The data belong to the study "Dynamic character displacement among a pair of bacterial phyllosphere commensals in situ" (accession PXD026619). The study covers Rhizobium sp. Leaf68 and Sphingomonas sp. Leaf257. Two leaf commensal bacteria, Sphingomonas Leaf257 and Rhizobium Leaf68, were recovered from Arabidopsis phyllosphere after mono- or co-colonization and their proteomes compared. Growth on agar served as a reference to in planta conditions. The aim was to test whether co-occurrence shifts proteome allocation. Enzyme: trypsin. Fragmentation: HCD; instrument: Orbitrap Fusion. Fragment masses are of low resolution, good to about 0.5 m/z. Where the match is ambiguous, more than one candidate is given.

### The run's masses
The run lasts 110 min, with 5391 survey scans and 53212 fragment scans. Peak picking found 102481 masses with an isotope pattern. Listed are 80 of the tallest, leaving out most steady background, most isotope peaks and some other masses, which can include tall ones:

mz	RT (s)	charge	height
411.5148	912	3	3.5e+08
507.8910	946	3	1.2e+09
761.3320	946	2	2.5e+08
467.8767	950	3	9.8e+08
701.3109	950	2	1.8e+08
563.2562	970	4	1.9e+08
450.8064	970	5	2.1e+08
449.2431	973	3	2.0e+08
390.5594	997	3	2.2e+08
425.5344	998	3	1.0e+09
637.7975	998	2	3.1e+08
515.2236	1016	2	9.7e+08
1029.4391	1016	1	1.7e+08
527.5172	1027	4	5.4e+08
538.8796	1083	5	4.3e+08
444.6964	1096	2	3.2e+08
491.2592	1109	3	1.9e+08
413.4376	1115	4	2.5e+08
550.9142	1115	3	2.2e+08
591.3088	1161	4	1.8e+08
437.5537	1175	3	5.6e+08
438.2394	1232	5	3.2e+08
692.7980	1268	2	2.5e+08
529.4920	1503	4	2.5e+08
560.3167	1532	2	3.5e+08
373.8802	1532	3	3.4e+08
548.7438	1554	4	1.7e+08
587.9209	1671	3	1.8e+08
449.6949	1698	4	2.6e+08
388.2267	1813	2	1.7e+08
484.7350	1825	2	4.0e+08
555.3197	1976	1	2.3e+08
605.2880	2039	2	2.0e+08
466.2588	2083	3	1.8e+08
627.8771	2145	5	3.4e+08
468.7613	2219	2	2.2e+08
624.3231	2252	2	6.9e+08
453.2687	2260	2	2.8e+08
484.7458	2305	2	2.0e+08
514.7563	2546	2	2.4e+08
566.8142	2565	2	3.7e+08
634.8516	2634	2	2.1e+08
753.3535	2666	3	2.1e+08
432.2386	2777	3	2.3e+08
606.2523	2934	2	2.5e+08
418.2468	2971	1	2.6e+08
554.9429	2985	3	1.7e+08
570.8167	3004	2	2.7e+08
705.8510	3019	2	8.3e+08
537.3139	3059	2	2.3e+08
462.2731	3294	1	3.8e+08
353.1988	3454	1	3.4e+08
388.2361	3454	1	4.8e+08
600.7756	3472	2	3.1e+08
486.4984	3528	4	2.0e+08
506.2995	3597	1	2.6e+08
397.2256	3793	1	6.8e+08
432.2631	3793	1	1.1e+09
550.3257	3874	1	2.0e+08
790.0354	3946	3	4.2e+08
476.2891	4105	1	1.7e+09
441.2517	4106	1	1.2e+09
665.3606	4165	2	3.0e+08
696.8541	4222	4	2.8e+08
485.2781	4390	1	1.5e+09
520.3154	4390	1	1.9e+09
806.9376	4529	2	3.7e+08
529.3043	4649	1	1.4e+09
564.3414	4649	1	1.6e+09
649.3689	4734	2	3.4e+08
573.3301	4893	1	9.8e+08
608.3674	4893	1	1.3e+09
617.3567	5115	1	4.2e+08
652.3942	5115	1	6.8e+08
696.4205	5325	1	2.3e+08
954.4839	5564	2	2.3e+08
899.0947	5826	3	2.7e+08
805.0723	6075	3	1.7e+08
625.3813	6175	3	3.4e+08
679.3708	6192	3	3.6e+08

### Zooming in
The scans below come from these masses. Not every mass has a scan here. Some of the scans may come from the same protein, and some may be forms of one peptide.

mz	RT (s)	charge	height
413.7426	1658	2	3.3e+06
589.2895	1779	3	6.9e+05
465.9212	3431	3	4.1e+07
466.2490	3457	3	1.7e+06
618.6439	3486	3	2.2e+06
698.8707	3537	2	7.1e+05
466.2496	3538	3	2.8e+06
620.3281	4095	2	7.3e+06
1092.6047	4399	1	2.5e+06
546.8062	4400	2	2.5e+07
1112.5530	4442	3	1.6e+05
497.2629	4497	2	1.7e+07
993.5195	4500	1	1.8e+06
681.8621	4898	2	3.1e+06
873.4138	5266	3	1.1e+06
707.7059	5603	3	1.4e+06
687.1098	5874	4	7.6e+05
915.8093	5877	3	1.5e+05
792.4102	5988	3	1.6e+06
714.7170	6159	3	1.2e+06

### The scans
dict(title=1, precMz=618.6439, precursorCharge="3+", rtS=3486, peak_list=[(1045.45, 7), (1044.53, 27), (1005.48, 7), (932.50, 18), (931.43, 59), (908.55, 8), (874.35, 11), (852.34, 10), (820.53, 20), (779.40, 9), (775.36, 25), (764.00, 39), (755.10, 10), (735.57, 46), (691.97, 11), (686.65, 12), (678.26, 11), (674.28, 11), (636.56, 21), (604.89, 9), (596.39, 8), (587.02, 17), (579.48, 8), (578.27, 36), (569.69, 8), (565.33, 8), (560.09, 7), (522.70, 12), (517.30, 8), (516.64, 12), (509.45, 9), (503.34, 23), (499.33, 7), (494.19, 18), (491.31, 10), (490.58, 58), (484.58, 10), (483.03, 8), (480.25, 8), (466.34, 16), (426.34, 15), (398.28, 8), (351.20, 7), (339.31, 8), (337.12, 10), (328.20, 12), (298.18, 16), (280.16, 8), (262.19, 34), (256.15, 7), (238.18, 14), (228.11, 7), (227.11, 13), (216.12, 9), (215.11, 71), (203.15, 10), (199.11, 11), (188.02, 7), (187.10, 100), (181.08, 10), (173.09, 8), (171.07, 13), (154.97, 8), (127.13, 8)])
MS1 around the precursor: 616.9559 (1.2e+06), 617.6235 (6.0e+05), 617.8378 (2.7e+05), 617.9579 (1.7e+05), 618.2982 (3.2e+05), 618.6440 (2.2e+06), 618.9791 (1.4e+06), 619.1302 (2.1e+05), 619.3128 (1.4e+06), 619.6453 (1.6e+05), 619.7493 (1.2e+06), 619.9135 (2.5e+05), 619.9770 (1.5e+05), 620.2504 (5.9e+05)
Leading candidate: DVLGPTVQIGVTC(cam)HDSR
Match confidence: near certain
Also possible: none close
Source protein: Thiamine-phosphate synthase (thiE, A0ABU5LNP2, Sphingomonas sanguinis)
Annotated peaks:
a2	187.10
b2	215.11
y2	262.19
b3	328.20
y8++	466.34
y13+++ or b10++	490.58
y9++	522.70
b6-H2O	565.33
y10++	587.02
y11++	636.56
y5	674.28
y13++	735.57
y14++	764.00
y6	775.36
y15++	820.53
y7	874.35
y8	931.43
y8 isotope	932.50
y9	1044.53
y9 isotope	1045.45

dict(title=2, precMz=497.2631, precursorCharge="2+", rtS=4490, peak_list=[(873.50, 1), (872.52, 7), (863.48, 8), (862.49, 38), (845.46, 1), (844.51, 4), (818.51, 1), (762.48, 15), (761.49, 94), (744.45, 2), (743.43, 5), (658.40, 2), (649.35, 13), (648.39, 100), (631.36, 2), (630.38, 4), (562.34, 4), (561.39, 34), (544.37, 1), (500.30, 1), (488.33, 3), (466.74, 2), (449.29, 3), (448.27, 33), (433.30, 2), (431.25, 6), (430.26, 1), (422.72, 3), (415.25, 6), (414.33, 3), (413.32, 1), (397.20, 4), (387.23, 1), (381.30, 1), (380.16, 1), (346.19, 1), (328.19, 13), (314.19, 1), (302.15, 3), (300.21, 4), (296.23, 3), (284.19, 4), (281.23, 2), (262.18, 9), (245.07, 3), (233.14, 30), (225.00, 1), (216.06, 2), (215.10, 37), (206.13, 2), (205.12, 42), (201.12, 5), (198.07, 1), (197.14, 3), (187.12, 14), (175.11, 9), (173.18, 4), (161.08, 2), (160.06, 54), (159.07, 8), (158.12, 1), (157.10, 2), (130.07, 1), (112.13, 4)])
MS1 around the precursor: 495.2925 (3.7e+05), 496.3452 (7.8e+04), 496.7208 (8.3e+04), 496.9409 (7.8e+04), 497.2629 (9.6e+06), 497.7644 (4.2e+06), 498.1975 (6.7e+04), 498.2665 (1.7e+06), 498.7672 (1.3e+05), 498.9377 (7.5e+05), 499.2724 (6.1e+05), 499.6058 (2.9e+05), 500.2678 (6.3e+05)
Leading candidate: MTLSLWSR
Match confidence: near certain
Also possible: none close
Source protein: TonB-dependent receptor (N4G62_03920, A0ABU5LMK3, Sphingomonas sanguinis)
Annotated peaks:
imm(W)	159.07
y1	175.11
a2	205.12
b2-H2O	215.10
b2	233.14
y2-NH3	245.07
y2	262.18
b3-H2O	328.19
b4-H2O	415.25
y3-NH3	431.25
b4	433.30
y3	448.27
y3 isotope	449.29
parent-H2O++	488.33
y4	561.39
y4 isotope	562.34
y5-H2O	630.38
y5	648.39
y5 isotope	649.35
y6-H2O	743.43
y6	761.49
y6 isotope	762.48
y7-H2O	844.51
y7	862.49
y7 isotope	863.48

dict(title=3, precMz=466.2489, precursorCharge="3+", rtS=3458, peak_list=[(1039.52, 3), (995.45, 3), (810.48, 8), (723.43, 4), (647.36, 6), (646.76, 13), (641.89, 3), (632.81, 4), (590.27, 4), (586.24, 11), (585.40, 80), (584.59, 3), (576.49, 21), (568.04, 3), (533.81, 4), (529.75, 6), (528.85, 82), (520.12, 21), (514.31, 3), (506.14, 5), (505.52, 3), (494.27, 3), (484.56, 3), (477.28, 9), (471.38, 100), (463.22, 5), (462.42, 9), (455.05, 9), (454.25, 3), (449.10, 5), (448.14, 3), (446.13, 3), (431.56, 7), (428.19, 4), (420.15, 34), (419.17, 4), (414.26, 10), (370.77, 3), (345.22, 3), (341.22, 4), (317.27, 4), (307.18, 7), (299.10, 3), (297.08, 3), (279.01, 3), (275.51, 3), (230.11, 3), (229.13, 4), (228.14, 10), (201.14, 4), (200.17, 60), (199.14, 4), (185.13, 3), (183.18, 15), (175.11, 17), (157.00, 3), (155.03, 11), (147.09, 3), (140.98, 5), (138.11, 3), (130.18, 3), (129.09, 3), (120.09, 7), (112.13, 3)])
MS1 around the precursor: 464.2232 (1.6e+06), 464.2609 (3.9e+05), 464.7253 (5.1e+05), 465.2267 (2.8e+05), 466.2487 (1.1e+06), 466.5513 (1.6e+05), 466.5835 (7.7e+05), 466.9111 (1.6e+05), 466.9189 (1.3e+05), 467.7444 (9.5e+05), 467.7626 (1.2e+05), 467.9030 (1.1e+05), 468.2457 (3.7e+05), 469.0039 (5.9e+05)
Leading candidate: NLLN(deam)NSFVYRR
Match confidence: likely
Also possible: NLLNN(deam)SFVYRR (long shot)
Localization is not certain.
Source protein: TonB-dependent receptor (N4G62_03920, A0ABU5LMK3, Sphingomonas sanguinis)
Annotated peaks (top candidate):
imm(F)	120.09
y1	175.11
a2	200.17
b2	228.14
b3	341.22
y5++	370.77
y6++	414.26
y7-H2O++	462.42
y7++	471.38
y3-NH3	477.28
y3	494.27
y8-H2O++ or y8-NH3++	520.12
y8++	528.85
b9++	533.81
y9-H2O++ or y4-NH3	576.49
y9++	585.40
y10++	641.89

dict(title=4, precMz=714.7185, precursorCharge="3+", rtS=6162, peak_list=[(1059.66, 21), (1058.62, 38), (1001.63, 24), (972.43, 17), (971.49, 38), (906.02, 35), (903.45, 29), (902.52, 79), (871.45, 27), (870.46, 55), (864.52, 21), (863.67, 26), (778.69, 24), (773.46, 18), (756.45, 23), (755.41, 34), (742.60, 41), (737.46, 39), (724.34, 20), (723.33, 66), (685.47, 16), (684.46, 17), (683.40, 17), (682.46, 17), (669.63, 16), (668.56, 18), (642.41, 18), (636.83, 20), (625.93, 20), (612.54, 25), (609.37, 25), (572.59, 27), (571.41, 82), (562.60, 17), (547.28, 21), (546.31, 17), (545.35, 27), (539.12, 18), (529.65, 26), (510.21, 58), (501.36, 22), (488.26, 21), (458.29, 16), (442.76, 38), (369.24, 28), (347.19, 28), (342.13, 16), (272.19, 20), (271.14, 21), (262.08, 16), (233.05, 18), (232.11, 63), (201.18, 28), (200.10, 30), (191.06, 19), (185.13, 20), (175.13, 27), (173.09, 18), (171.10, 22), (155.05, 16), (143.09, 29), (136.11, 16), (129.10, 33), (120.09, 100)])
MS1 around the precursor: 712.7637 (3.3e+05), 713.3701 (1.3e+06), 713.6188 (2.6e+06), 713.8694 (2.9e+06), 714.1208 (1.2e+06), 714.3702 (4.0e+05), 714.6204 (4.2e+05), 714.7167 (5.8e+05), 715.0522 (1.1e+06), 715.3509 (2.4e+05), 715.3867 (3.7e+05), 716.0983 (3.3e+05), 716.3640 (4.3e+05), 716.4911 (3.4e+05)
Leading candidate: no confident match

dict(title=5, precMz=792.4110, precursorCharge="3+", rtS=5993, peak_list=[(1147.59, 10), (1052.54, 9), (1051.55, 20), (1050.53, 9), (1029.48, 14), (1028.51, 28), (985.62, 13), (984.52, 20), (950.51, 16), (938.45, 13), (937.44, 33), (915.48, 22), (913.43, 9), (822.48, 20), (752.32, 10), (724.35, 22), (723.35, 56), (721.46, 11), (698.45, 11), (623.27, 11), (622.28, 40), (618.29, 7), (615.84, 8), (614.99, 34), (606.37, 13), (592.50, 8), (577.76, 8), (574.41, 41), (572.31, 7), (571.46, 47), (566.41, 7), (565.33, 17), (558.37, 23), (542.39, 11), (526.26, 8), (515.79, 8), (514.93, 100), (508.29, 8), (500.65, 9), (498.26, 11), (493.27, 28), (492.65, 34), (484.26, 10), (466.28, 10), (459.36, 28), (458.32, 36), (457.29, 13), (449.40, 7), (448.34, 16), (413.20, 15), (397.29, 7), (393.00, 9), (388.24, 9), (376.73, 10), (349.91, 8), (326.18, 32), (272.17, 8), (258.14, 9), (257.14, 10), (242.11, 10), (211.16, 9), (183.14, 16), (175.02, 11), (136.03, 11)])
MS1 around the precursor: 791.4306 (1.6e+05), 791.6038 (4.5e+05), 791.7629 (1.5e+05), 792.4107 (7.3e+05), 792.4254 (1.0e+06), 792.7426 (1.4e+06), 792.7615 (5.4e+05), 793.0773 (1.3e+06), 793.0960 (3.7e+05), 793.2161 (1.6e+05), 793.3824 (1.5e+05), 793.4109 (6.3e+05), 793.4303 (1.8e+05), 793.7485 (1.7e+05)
Leading candidate: RPPC(cam)QLYLISPLDVTGGFADR
Match confidence: near certain
Also possible: none close
Source protein: Thiamine-phosphate synthase (thiE, A0ABU5LNP2, Sphingomonas sanguinis)
Annotated peaks:
imm(Y)	136.03
y1	175.02
y2-H2O	272.17
b6++	376.73
b7++	458.32
b4-H2O	493.27
y4	508.29
b8++	514.93
y10++	526.26
y5	565.33
y5 isotope	566.41
b9++	571.46
y11++	574.41
b10++	614.99
y12++	618.29
y6	622.28
y6 isotope	623.27
y7	723.35
y7 isotope	724.35
b6	752.32
y8	822.48
b7	915.48
y9	937.44
y9 isotope	938.45
b8	1028.51
b8 isotope	1029.48
y10	1050.53
y11	1147.59

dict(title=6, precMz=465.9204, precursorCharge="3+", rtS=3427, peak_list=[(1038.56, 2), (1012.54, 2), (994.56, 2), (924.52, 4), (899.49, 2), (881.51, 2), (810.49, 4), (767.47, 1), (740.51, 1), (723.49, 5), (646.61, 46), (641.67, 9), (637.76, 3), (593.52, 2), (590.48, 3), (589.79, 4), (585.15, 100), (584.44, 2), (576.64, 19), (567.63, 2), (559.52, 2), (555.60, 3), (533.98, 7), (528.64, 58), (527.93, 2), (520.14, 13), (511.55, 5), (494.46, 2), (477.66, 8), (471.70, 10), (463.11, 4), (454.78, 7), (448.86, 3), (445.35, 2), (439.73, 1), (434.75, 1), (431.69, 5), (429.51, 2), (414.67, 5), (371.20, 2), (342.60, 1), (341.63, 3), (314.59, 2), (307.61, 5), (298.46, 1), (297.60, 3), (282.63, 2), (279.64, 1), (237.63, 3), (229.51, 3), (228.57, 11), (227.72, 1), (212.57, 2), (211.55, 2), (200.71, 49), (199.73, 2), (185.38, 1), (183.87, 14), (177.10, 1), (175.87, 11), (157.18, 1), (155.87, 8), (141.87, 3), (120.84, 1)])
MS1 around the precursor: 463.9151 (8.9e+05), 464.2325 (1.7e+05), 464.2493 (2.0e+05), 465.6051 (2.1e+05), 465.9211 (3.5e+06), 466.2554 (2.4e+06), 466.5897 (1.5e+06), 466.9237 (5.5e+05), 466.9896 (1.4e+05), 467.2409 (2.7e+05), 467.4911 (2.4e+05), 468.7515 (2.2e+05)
Leading candidate: NLLNNSFVYRR
Match confidence: near certain
Also possible: none close
Source protein: TonB-dependent receptor (N4G62_03920, A0ABU5LMK3, Sphingomonas sanguinis)
Annotated peaks:
y7++	471.70
y3	494.46
y8++	528.64
y9++	585.15
y10++	641.67

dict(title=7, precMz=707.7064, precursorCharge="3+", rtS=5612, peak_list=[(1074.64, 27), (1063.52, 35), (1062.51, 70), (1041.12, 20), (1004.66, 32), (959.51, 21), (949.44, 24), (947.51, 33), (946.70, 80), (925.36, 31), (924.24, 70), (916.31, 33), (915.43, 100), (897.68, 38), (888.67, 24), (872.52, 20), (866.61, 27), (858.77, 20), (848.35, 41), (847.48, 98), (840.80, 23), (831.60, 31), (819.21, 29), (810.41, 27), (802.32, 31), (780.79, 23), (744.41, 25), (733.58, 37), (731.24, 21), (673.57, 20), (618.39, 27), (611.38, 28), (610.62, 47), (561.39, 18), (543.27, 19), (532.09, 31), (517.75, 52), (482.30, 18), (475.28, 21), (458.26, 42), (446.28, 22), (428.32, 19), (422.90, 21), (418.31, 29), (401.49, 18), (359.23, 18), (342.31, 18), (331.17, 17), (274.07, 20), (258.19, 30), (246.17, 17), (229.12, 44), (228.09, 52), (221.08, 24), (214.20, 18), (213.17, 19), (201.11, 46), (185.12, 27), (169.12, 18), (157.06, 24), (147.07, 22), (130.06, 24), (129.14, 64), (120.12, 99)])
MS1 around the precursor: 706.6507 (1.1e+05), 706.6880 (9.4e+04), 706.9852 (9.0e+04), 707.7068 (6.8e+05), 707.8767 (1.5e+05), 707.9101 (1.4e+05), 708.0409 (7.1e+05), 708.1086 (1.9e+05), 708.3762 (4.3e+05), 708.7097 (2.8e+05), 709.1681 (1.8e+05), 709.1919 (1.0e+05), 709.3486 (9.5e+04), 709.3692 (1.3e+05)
Leading candidate: IC(cam)ADREVAFIVNDSISLAK
Match confidence: near certain
Also possible: none close
Source protein: Thiamine-phosphate synthase (thiE, A0ABU5LNP2, Sphingomonas sanguinis)
Annotated peaks:
imm(F)	120.12
y1-H2O	129.14
y1	147.07
a2	246.17
b2	274.07
y3	331.17
y4	418.31
b7++	422.90
b8++	458.26
b9++	532.09
y6	618.39
y7	733.58
y15++	831.60
y8	847.48
y8 isotope	848.35
b8	915.43
b8 isotope	916.31
y18++	1004.66
b9	1062.51
b9 isotope	1063.52

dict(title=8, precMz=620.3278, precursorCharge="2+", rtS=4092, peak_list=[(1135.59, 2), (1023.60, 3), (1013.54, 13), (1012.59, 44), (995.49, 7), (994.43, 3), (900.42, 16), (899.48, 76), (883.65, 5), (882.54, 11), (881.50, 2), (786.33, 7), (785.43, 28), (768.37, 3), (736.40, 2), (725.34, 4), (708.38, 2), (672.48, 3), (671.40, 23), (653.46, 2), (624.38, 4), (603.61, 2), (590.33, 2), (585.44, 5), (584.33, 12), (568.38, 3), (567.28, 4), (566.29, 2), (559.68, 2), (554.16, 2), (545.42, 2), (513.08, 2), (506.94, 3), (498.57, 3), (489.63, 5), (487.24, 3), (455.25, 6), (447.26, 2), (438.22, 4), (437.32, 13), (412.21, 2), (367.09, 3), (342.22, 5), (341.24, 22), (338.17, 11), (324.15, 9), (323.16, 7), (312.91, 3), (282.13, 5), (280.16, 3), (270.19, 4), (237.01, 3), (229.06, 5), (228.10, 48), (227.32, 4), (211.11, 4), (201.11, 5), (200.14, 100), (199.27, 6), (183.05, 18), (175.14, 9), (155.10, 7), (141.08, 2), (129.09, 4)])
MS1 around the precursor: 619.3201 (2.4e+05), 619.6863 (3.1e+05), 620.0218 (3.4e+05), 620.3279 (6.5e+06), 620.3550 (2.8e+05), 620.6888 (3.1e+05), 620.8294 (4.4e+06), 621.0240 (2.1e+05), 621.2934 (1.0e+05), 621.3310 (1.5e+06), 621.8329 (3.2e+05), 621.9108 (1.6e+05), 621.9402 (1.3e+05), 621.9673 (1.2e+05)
Leading candidate: NLLNNSFVYR
Match confidence: near certain
Also possible: none close
Source protein: TonB-dependent receptor (N4G62_03920, A0ABU5LMK3, Sphingomonas sanguinis)
Annotated peaks:
y1	175.14
a2	200.14
b2-NH3	211.11
b2	228.10
b3-H2O	323.16
b3-NH3	324.15
y2	338.17
b3	341.24
y3 or b4-H2O	437.32
b4	455.25
y4-H2O	566.29
y4-NH3	567.28
y4	584.33
y4 isotope	585.44
y5-H2O	653.46
y5	671.40
y5 isotope	672.48
y6-NH3	768.37
y6	785.43
y7-H2O	881.50
y7	899.48
y7 isotope	900.42
y8-NH3	995.49
y8	1012.59
y8 isotope	1013.54

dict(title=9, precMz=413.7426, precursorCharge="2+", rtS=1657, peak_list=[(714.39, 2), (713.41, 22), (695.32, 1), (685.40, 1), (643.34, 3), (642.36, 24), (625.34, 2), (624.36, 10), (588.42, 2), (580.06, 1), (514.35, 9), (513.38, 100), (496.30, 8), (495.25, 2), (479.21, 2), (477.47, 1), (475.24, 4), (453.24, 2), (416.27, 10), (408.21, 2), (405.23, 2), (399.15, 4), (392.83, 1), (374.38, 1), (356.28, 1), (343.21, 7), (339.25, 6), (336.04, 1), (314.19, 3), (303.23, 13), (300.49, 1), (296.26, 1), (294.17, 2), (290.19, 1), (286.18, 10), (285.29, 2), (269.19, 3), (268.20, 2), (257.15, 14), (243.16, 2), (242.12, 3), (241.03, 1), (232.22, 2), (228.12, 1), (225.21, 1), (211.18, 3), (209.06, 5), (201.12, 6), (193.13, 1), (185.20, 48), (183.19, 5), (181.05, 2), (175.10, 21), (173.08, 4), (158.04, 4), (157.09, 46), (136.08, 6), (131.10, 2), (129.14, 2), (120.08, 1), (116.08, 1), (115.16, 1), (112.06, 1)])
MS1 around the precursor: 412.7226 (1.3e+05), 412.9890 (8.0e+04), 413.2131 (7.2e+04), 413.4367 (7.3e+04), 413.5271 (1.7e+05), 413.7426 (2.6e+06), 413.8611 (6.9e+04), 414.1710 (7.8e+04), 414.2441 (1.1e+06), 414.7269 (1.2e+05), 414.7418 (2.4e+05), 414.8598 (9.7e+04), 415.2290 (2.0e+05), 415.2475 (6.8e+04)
Leading candidate: LAEPLQR
Match confidence: near certain
Also possible: none close
Source protein: Thiamine-phosphate synthase (thiE, A0ABU5LNP2, Sphingomonas sanguinis)
Annotated peaks:
a2 or y1-H2O	157.09
y1	175.10
b2	185.20
y4++	257.15
a3 or y2-NH3	286.18
y2	303.23
b3	314.19
y3	416.27
y4-NH3 or a5	496.30
y4	513.38
y4 isotope	514.35
y5-H2O or a6	624.36
y5	642.36
y5 isotope	643.34
y6	713.41
y6 isotope	714.39

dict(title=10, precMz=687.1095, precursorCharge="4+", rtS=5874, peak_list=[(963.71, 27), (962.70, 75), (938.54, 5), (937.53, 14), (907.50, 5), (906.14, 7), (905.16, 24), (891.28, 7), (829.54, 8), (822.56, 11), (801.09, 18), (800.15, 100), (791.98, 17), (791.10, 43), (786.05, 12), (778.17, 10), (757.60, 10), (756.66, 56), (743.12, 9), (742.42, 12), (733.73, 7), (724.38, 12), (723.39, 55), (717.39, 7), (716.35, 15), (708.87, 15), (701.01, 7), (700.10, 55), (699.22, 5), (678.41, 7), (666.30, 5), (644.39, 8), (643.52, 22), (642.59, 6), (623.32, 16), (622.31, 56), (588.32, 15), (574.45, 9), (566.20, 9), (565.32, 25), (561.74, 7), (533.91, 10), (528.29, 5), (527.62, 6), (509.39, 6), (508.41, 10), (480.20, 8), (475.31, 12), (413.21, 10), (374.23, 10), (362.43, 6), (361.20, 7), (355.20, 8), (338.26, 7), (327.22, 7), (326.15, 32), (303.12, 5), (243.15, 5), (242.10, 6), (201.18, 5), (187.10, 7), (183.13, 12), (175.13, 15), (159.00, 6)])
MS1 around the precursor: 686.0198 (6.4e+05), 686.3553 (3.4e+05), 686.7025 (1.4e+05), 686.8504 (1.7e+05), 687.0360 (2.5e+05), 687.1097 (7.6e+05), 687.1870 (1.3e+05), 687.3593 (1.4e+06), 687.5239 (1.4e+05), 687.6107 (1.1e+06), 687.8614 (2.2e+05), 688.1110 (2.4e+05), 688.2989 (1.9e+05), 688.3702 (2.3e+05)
Compared with scan 5, this peptide measures about 370.20 Da heavier. Recurring here: that scan's y1, y4, y5, y6, y7, y8, y9 and y11++. Moved by the same mass, divided by the ion's charge: that scan's b7++ to 643.52 (b10++ here), b8++ to 700.10 (b11++ here), b9++ to 756.66 (b12++ here), b10++ to 800.15 (b13++ here).
Leading candidate: DVRRPPC(cam)QLYLISPLDVTGGFADR
Match confidence: near certain
Also possible: none close
Source protein: Thiamine-phosphate synthase (thiE, A0ABU5LNP2, Sphingomonas sanguinis)
Annotated peaks:
y1	175.13
a2	187.10
y3	361.20
y4	508.41
b13+++	533.91
y5	565.32
y5 isotope	566.20
y11++	574.45
y6	622.31
y6 isotope	623.32
b10++	643.52
b11++	700.10
b18+++	708.87
y7	723.39
y7 isotope	724.38
b12++	756.66
b13-H2O++	791.10
b13++	800.15
y8	822.56
b15++	905.16
y9	937.53
y9 isotope	938.54
b16++	962.70

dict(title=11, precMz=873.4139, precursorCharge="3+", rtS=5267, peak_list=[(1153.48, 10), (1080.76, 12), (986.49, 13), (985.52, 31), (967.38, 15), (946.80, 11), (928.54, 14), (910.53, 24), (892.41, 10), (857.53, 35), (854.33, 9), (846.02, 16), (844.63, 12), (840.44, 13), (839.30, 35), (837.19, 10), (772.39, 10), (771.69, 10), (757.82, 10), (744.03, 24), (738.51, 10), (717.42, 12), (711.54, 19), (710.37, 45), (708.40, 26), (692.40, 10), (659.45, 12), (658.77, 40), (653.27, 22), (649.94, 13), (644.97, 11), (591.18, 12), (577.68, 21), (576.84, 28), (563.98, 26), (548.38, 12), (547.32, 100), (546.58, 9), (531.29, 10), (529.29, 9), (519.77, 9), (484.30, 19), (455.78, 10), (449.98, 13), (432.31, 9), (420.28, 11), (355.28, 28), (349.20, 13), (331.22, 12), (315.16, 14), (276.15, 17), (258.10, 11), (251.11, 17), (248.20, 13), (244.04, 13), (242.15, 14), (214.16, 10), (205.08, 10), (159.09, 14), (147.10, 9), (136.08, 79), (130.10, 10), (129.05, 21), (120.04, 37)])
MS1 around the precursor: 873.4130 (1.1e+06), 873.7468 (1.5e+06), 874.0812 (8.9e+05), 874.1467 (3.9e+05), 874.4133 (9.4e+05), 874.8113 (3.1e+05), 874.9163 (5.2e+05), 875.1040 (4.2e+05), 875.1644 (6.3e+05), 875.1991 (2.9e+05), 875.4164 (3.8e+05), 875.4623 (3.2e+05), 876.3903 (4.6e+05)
Leading candidate: HLAMEAGEAGADYVAFGAFYPTTTK
Match confidence: near certain
Also possible: none close
Source protein: Thiamine-phosphate synthase (thiE, A0ABU5LNP2, Sphingomonas sanguinis)
Annotated peaks:
imm(F)	120.04
y1-H2O	129.05
imm(Y)	136.08
y1	147.10
y2	248.20
b2	251.11
y3-H2O	331.22
y3	349.20
b8++	420.28
y4-H2O	432.31
b9++	455.78
b10++	484.30
b11++	519.77
y5-H2O	529.29
y5	547.32
y5 isotope	548.38
b13-H2O++	649.94
b6	653.27
b13++	658.77
y6-H2O or b7-H2O	692.40
b14++	708.40
y6 or b7	710.37
b15++	744.03
b8	839.30
b8 isotope	840.44
b17++ or y16-H2O++	846.02
y7	857.53
b9-H2O	892.41
b9 or y8-H2O	910.53
y8	928.54
b10	967.38
y9	985.52
y9 isotope	986.49
b12	1153.48

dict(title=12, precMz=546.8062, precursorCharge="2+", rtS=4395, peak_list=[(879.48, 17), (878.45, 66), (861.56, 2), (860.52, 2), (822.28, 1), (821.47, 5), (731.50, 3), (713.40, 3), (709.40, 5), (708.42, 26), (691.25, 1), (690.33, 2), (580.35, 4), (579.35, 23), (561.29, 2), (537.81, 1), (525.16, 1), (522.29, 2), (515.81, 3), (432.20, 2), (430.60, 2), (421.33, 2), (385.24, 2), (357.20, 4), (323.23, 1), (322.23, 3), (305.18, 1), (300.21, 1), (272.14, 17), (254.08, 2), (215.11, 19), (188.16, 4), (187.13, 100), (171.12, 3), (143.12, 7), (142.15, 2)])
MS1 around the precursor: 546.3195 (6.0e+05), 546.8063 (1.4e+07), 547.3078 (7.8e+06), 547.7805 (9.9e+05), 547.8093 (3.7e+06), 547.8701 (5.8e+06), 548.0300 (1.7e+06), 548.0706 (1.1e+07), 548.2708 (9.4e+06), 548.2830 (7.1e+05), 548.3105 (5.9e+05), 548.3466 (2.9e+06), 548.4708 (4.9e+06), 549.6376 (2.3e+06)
Leading candidate: TIGLEGTVRF
Match confidence: near certain
Also possible: none close
Source protein: TonB-dependent receptor (N4G62_03920, A0ABU5LMK3, Sphingomonas sanguinis)
Annotated peaks:
a2	187.13
b2	215.11
b3	272.14
y2	322.23
a4	357.20
b4	385.24
y4	522.29
y5-H2O	561.29
y5	579.35
y5 isotope	580.35
y6-H2O	690.33
y6	708.42
y6 isotope	709.40
y7	821.47
y7 isotope	822.28
y8	878.45
y8 isotope	879.48

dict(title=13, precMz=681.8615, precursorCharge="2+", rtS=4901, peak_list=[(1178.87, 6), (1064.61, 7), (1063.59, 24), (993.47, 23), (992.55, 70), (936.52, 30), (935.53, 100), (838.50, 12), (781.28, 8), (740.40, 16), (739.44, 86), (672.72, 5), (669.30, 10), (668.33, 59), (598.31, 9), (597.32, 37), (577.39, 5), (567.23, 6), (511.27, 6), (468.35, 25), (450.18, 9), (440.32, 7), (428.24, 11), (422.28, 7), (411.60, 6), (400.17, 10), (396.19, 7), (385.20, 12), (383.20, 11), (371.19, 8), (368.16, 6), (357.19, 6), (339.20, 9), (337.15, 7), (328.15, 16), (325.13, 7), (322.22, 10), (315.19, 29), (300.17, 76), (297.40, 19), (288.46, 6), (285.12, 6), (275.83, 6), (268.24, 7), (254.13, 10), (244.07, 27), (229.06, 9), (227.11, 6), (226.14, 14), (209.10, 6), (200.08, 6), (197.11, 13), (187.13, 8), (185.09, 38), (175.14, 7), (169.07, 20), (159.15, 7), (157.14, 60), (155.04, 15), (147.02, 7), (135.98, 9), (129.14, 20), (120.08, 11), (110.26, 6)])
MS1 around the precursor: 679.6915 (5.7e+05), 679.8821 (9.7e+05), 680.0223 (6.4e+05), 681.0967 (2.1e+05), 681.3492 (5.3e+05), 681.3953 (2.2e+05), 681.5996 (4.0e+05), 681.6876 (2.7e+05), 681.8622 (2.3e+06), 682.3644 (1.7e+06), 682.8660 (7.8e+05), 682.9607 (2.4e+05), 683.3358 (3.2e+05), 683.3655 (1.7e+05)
Leading candidate: ALDAGPVAAFQFR
Match confidence: near certain
Also possible: none close
Source protein: Thiamine-phosphate synthase (thiE, A0ABU5LNP2, Sphingomonas sanguinis)
Annotated peaks:
imm(F)	120.08
a2 or y1-H2O	157.14
y1	175.14
b2	185.09
b3	300.17
y2	322.22
b4	371.19
a5	400.17
b5	428.24
y3	450.18
y8++	468.35
y4	597.32
y4 isotope	598.31
y5	668.33
y5 isotope	669.30
y6	739.44
y6 isotope	740.40
y7	838.50
y8	935.53
y8 isotope	936.52
y9	992.55
y9 isotope	993.47
y10	1063.59
y10 isotope	1064.61

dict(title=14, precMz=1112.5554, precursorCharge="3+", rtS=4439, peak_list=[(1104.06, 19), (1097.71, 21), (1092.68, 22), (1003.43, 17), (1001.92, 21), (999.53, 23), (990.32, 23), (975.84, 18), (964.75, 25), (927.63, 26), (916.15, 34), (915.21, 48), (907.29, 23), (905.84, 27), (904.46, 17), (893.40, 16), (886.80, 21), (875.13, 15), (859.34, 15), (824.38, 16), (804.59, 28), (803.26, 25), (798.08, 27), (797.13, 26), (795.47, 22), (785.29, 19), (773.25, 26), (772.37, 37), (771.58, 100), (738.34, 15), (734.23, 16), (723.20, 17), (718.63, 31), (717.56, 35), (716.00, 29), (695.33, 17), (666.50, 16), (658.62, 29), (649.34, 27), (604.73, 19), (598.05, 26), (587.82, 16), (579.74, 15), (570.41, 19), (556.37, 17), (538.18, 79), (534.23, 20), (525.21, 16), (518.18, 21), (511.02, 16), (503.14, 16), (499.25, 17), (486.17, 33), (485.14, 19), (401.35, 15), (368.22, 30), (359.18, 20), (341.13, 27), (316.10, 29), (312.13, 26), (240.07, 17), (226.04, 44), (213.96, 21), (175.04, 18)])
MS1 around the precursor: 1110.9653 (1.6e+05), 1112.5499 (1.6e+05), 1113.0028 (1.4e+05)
Leading candidate: unknown

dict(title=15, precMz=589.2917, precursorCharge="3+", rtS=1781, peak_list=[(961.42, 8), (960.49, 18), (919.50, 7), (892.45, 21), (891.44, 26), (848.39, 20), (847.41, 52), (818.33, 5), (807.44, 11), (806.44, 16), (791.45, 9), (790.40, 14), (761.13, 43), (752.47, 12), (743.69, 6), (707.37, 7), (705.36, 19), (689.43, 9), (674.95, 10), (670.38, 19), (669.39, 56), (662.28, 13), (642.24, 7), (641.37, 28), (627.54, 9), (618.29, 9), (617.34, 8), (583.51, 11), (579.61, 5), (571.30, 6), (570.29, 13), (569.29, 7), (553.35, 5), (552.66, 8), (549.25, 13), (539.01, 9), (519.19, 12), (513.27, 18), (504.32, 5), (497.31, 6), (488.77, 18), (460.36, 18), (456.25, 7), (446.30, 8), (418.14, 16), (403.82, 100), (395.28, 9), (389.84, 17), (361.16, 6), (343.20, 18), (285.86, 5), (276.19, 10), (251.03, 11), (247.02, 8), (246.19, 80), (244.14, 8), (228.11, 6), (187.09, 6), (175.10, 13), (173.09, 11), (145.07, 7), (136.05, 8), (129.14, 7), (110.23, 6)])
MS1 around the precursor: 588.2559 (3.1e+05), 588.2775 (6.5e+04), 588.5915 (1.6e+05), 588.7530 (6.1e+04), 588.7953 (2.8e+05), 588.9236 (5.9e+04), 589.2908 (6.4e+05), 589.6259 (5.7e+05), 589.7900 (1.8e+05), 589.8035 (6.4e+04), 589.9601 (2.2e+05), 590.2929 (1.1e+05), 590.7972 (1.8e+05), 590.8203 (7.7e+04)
Leading candidate: RLGADGVHLGQEDGDAR
Match confidence: near certain
Also possible: none close
Source protein: Thiamine-phosphate synthase (thiE, A0ABU5LNP2, Sphingomonas sanguinis)
Annotated peaks:
a1	129.14
y1	175.10
y2-H2O	228.11
y2	246.19
b6++	285.86
y3-H2O	343.20
y3	361.16
b8++	403.82
y4	418.14
b9++	460.36
b10++	488.77
b5	513.27
y10++	549.25
b11++	552.66
b6	570.29
b6 isotope	571.30
parent-H2O+++	583.51
b12++	617.34
y12-H2O++	618.29
y12++	627.54
a7	641.37
y6	662.28
b7	669.39
b7 isotope	670.38
b13++	674.95
b15++	761.13
y7	790.40
y7 isotope	791.45
b8	806.44
b8 isotope	807.44
y8	847.41
y8 isotope	848.39
b9	919.50
y9	960.49
y9 isotope	961.42

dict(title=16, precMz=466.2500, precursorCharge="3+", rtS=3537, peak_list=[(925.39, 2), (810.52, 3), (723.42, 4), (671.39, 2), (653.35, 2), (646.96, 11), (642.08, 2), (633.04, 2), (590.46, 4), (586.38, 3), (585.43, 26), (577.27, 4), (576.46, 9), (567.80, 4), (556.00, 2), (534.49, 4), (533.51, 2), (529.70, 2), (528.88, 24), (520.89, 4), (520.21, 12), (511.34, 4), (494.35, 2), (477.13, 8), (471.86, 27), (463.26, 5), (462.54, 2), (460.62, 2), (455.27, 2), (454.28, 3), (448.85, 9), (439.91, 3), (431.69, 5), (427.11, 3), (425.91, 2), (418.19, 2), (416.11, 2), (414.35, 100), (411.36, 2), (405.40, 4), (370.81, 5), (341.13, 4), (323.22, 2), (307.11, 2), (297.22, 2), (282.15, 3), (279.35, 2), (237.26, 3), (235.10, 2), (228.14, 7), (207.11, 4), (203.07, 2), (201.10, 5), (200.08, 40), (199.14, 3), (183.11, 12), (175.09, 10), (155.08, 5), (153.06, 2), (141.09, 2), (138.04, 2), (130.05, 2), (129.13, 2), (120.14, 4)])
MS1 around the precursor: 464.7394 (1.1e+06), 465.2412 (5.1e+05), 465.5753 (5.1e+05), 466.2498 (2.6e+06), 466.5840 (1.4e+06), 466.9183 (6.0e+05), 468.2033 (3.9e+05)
Relative to scan 6, the neutral mass is about 0.99 Da heavier. Shared peaks include that scan's y3, y7++, y8++, y9++ and y10++.
Leading candidate: NLLNN(deam)SFVYRR
Match confidence: very likely
Also possible: none close
Source protein: TonB-dependent receptor (N4G62_03920, A0ABU5LMK3, Sphingomonas sanguinis)
Annotated peaks:
imm(F)	120.14
y1	175.09
a2	200.08
b2	228.14
b3-H2O	323.22
b3	341.13
y5++	370.81
y6++	414.35
y7++	471.86
y3	494.35
y8-NH3++ or y8-H2O++	520.21
y8++	528.88
y9-H2O++ or y4-NH3	576.46
y9++	585.43
y10++	642.08

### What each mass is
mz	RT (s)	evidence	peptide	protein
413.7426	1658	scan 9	LAEPLQR	thiE
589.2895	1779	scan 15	RLGADGVHLGQEDGDAR	thiE
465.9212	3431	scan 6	NLLNNSFVYRR	TonB-dependent receptor (A0ABU5LMK3)
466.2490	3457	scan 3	NLLN(deam)NSFVYRR (site uncertain)	TonB-dependent receptor (A0ABU5LMK3)
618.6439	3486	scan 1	DVLGPTVQIGVTC(cam)HDSR	thiE
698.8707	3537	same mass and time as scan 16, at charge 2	NLLNN(deam)SFVYRR	TonB-dependent receptor (A0ABU5LMK3)
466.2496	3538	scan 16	NLLNN(deam)SFVYRR	TonB-dependent receptor (A0ABU5LMK3)
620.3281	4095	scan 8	NLLNNSFVYR	TonB-dependent receptor (A0ABU5LMK3)
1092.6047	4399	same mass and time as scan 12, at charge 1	TIGLEGTVRF	TonB-dependent receptor (A0ABU5LMK3)
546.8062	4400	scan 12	TIGLEGTVRF	TonB-dependent receptor (A0ABU5LMK3)
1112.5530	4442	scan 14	unlabelled	-
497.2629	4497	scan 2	MTLSLWSR	TonB-dependent receptor (A0ABU5LMK3)
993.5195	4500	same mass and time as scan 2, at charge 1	MTLSLWSR	TonB-dependent receptor (A0ABU5LMK3)
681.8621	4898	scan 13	ALDAGPVAAFQFR	thiE
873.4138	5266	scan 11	HLAMEAGEAGADYVAFGAFYPTTTK	thiE
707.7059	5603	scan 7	IC(cam)ADREVAFIVNDSISLAK	thiE
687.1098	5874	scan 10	DVRRPPC(cam)QLYLISPLDVTGGFADR	thiE
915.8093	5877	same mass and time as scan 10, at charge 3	DVRRPPC(cam)QLYLISPLDVTGGFADR	thiE
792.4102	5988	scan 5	RPPC(cam)QLYLISPLDVTGGFADR	thiE
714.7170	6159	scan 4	unlabelled	-

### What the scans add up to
- Scans 1, 5, 7, 9, 10, 11, 13 and 15: 8 peptides of Thiamine-phosphate synthase (thiE, A0ABU5LNP2, Sphingomonas sanguinis). These scans cover residues 22-45, 49-61, 73-115 and 119-160 of its 227 residues.
- Scans 2, 3, 6, 8, 12 and 16: 4 peptides of TonB-dependent receptor (N4G62_03920, A0ABU5LMK3, Sphingomonas sanguinis). These scans cover residues 756-774 and 793-802 of its 802 residues.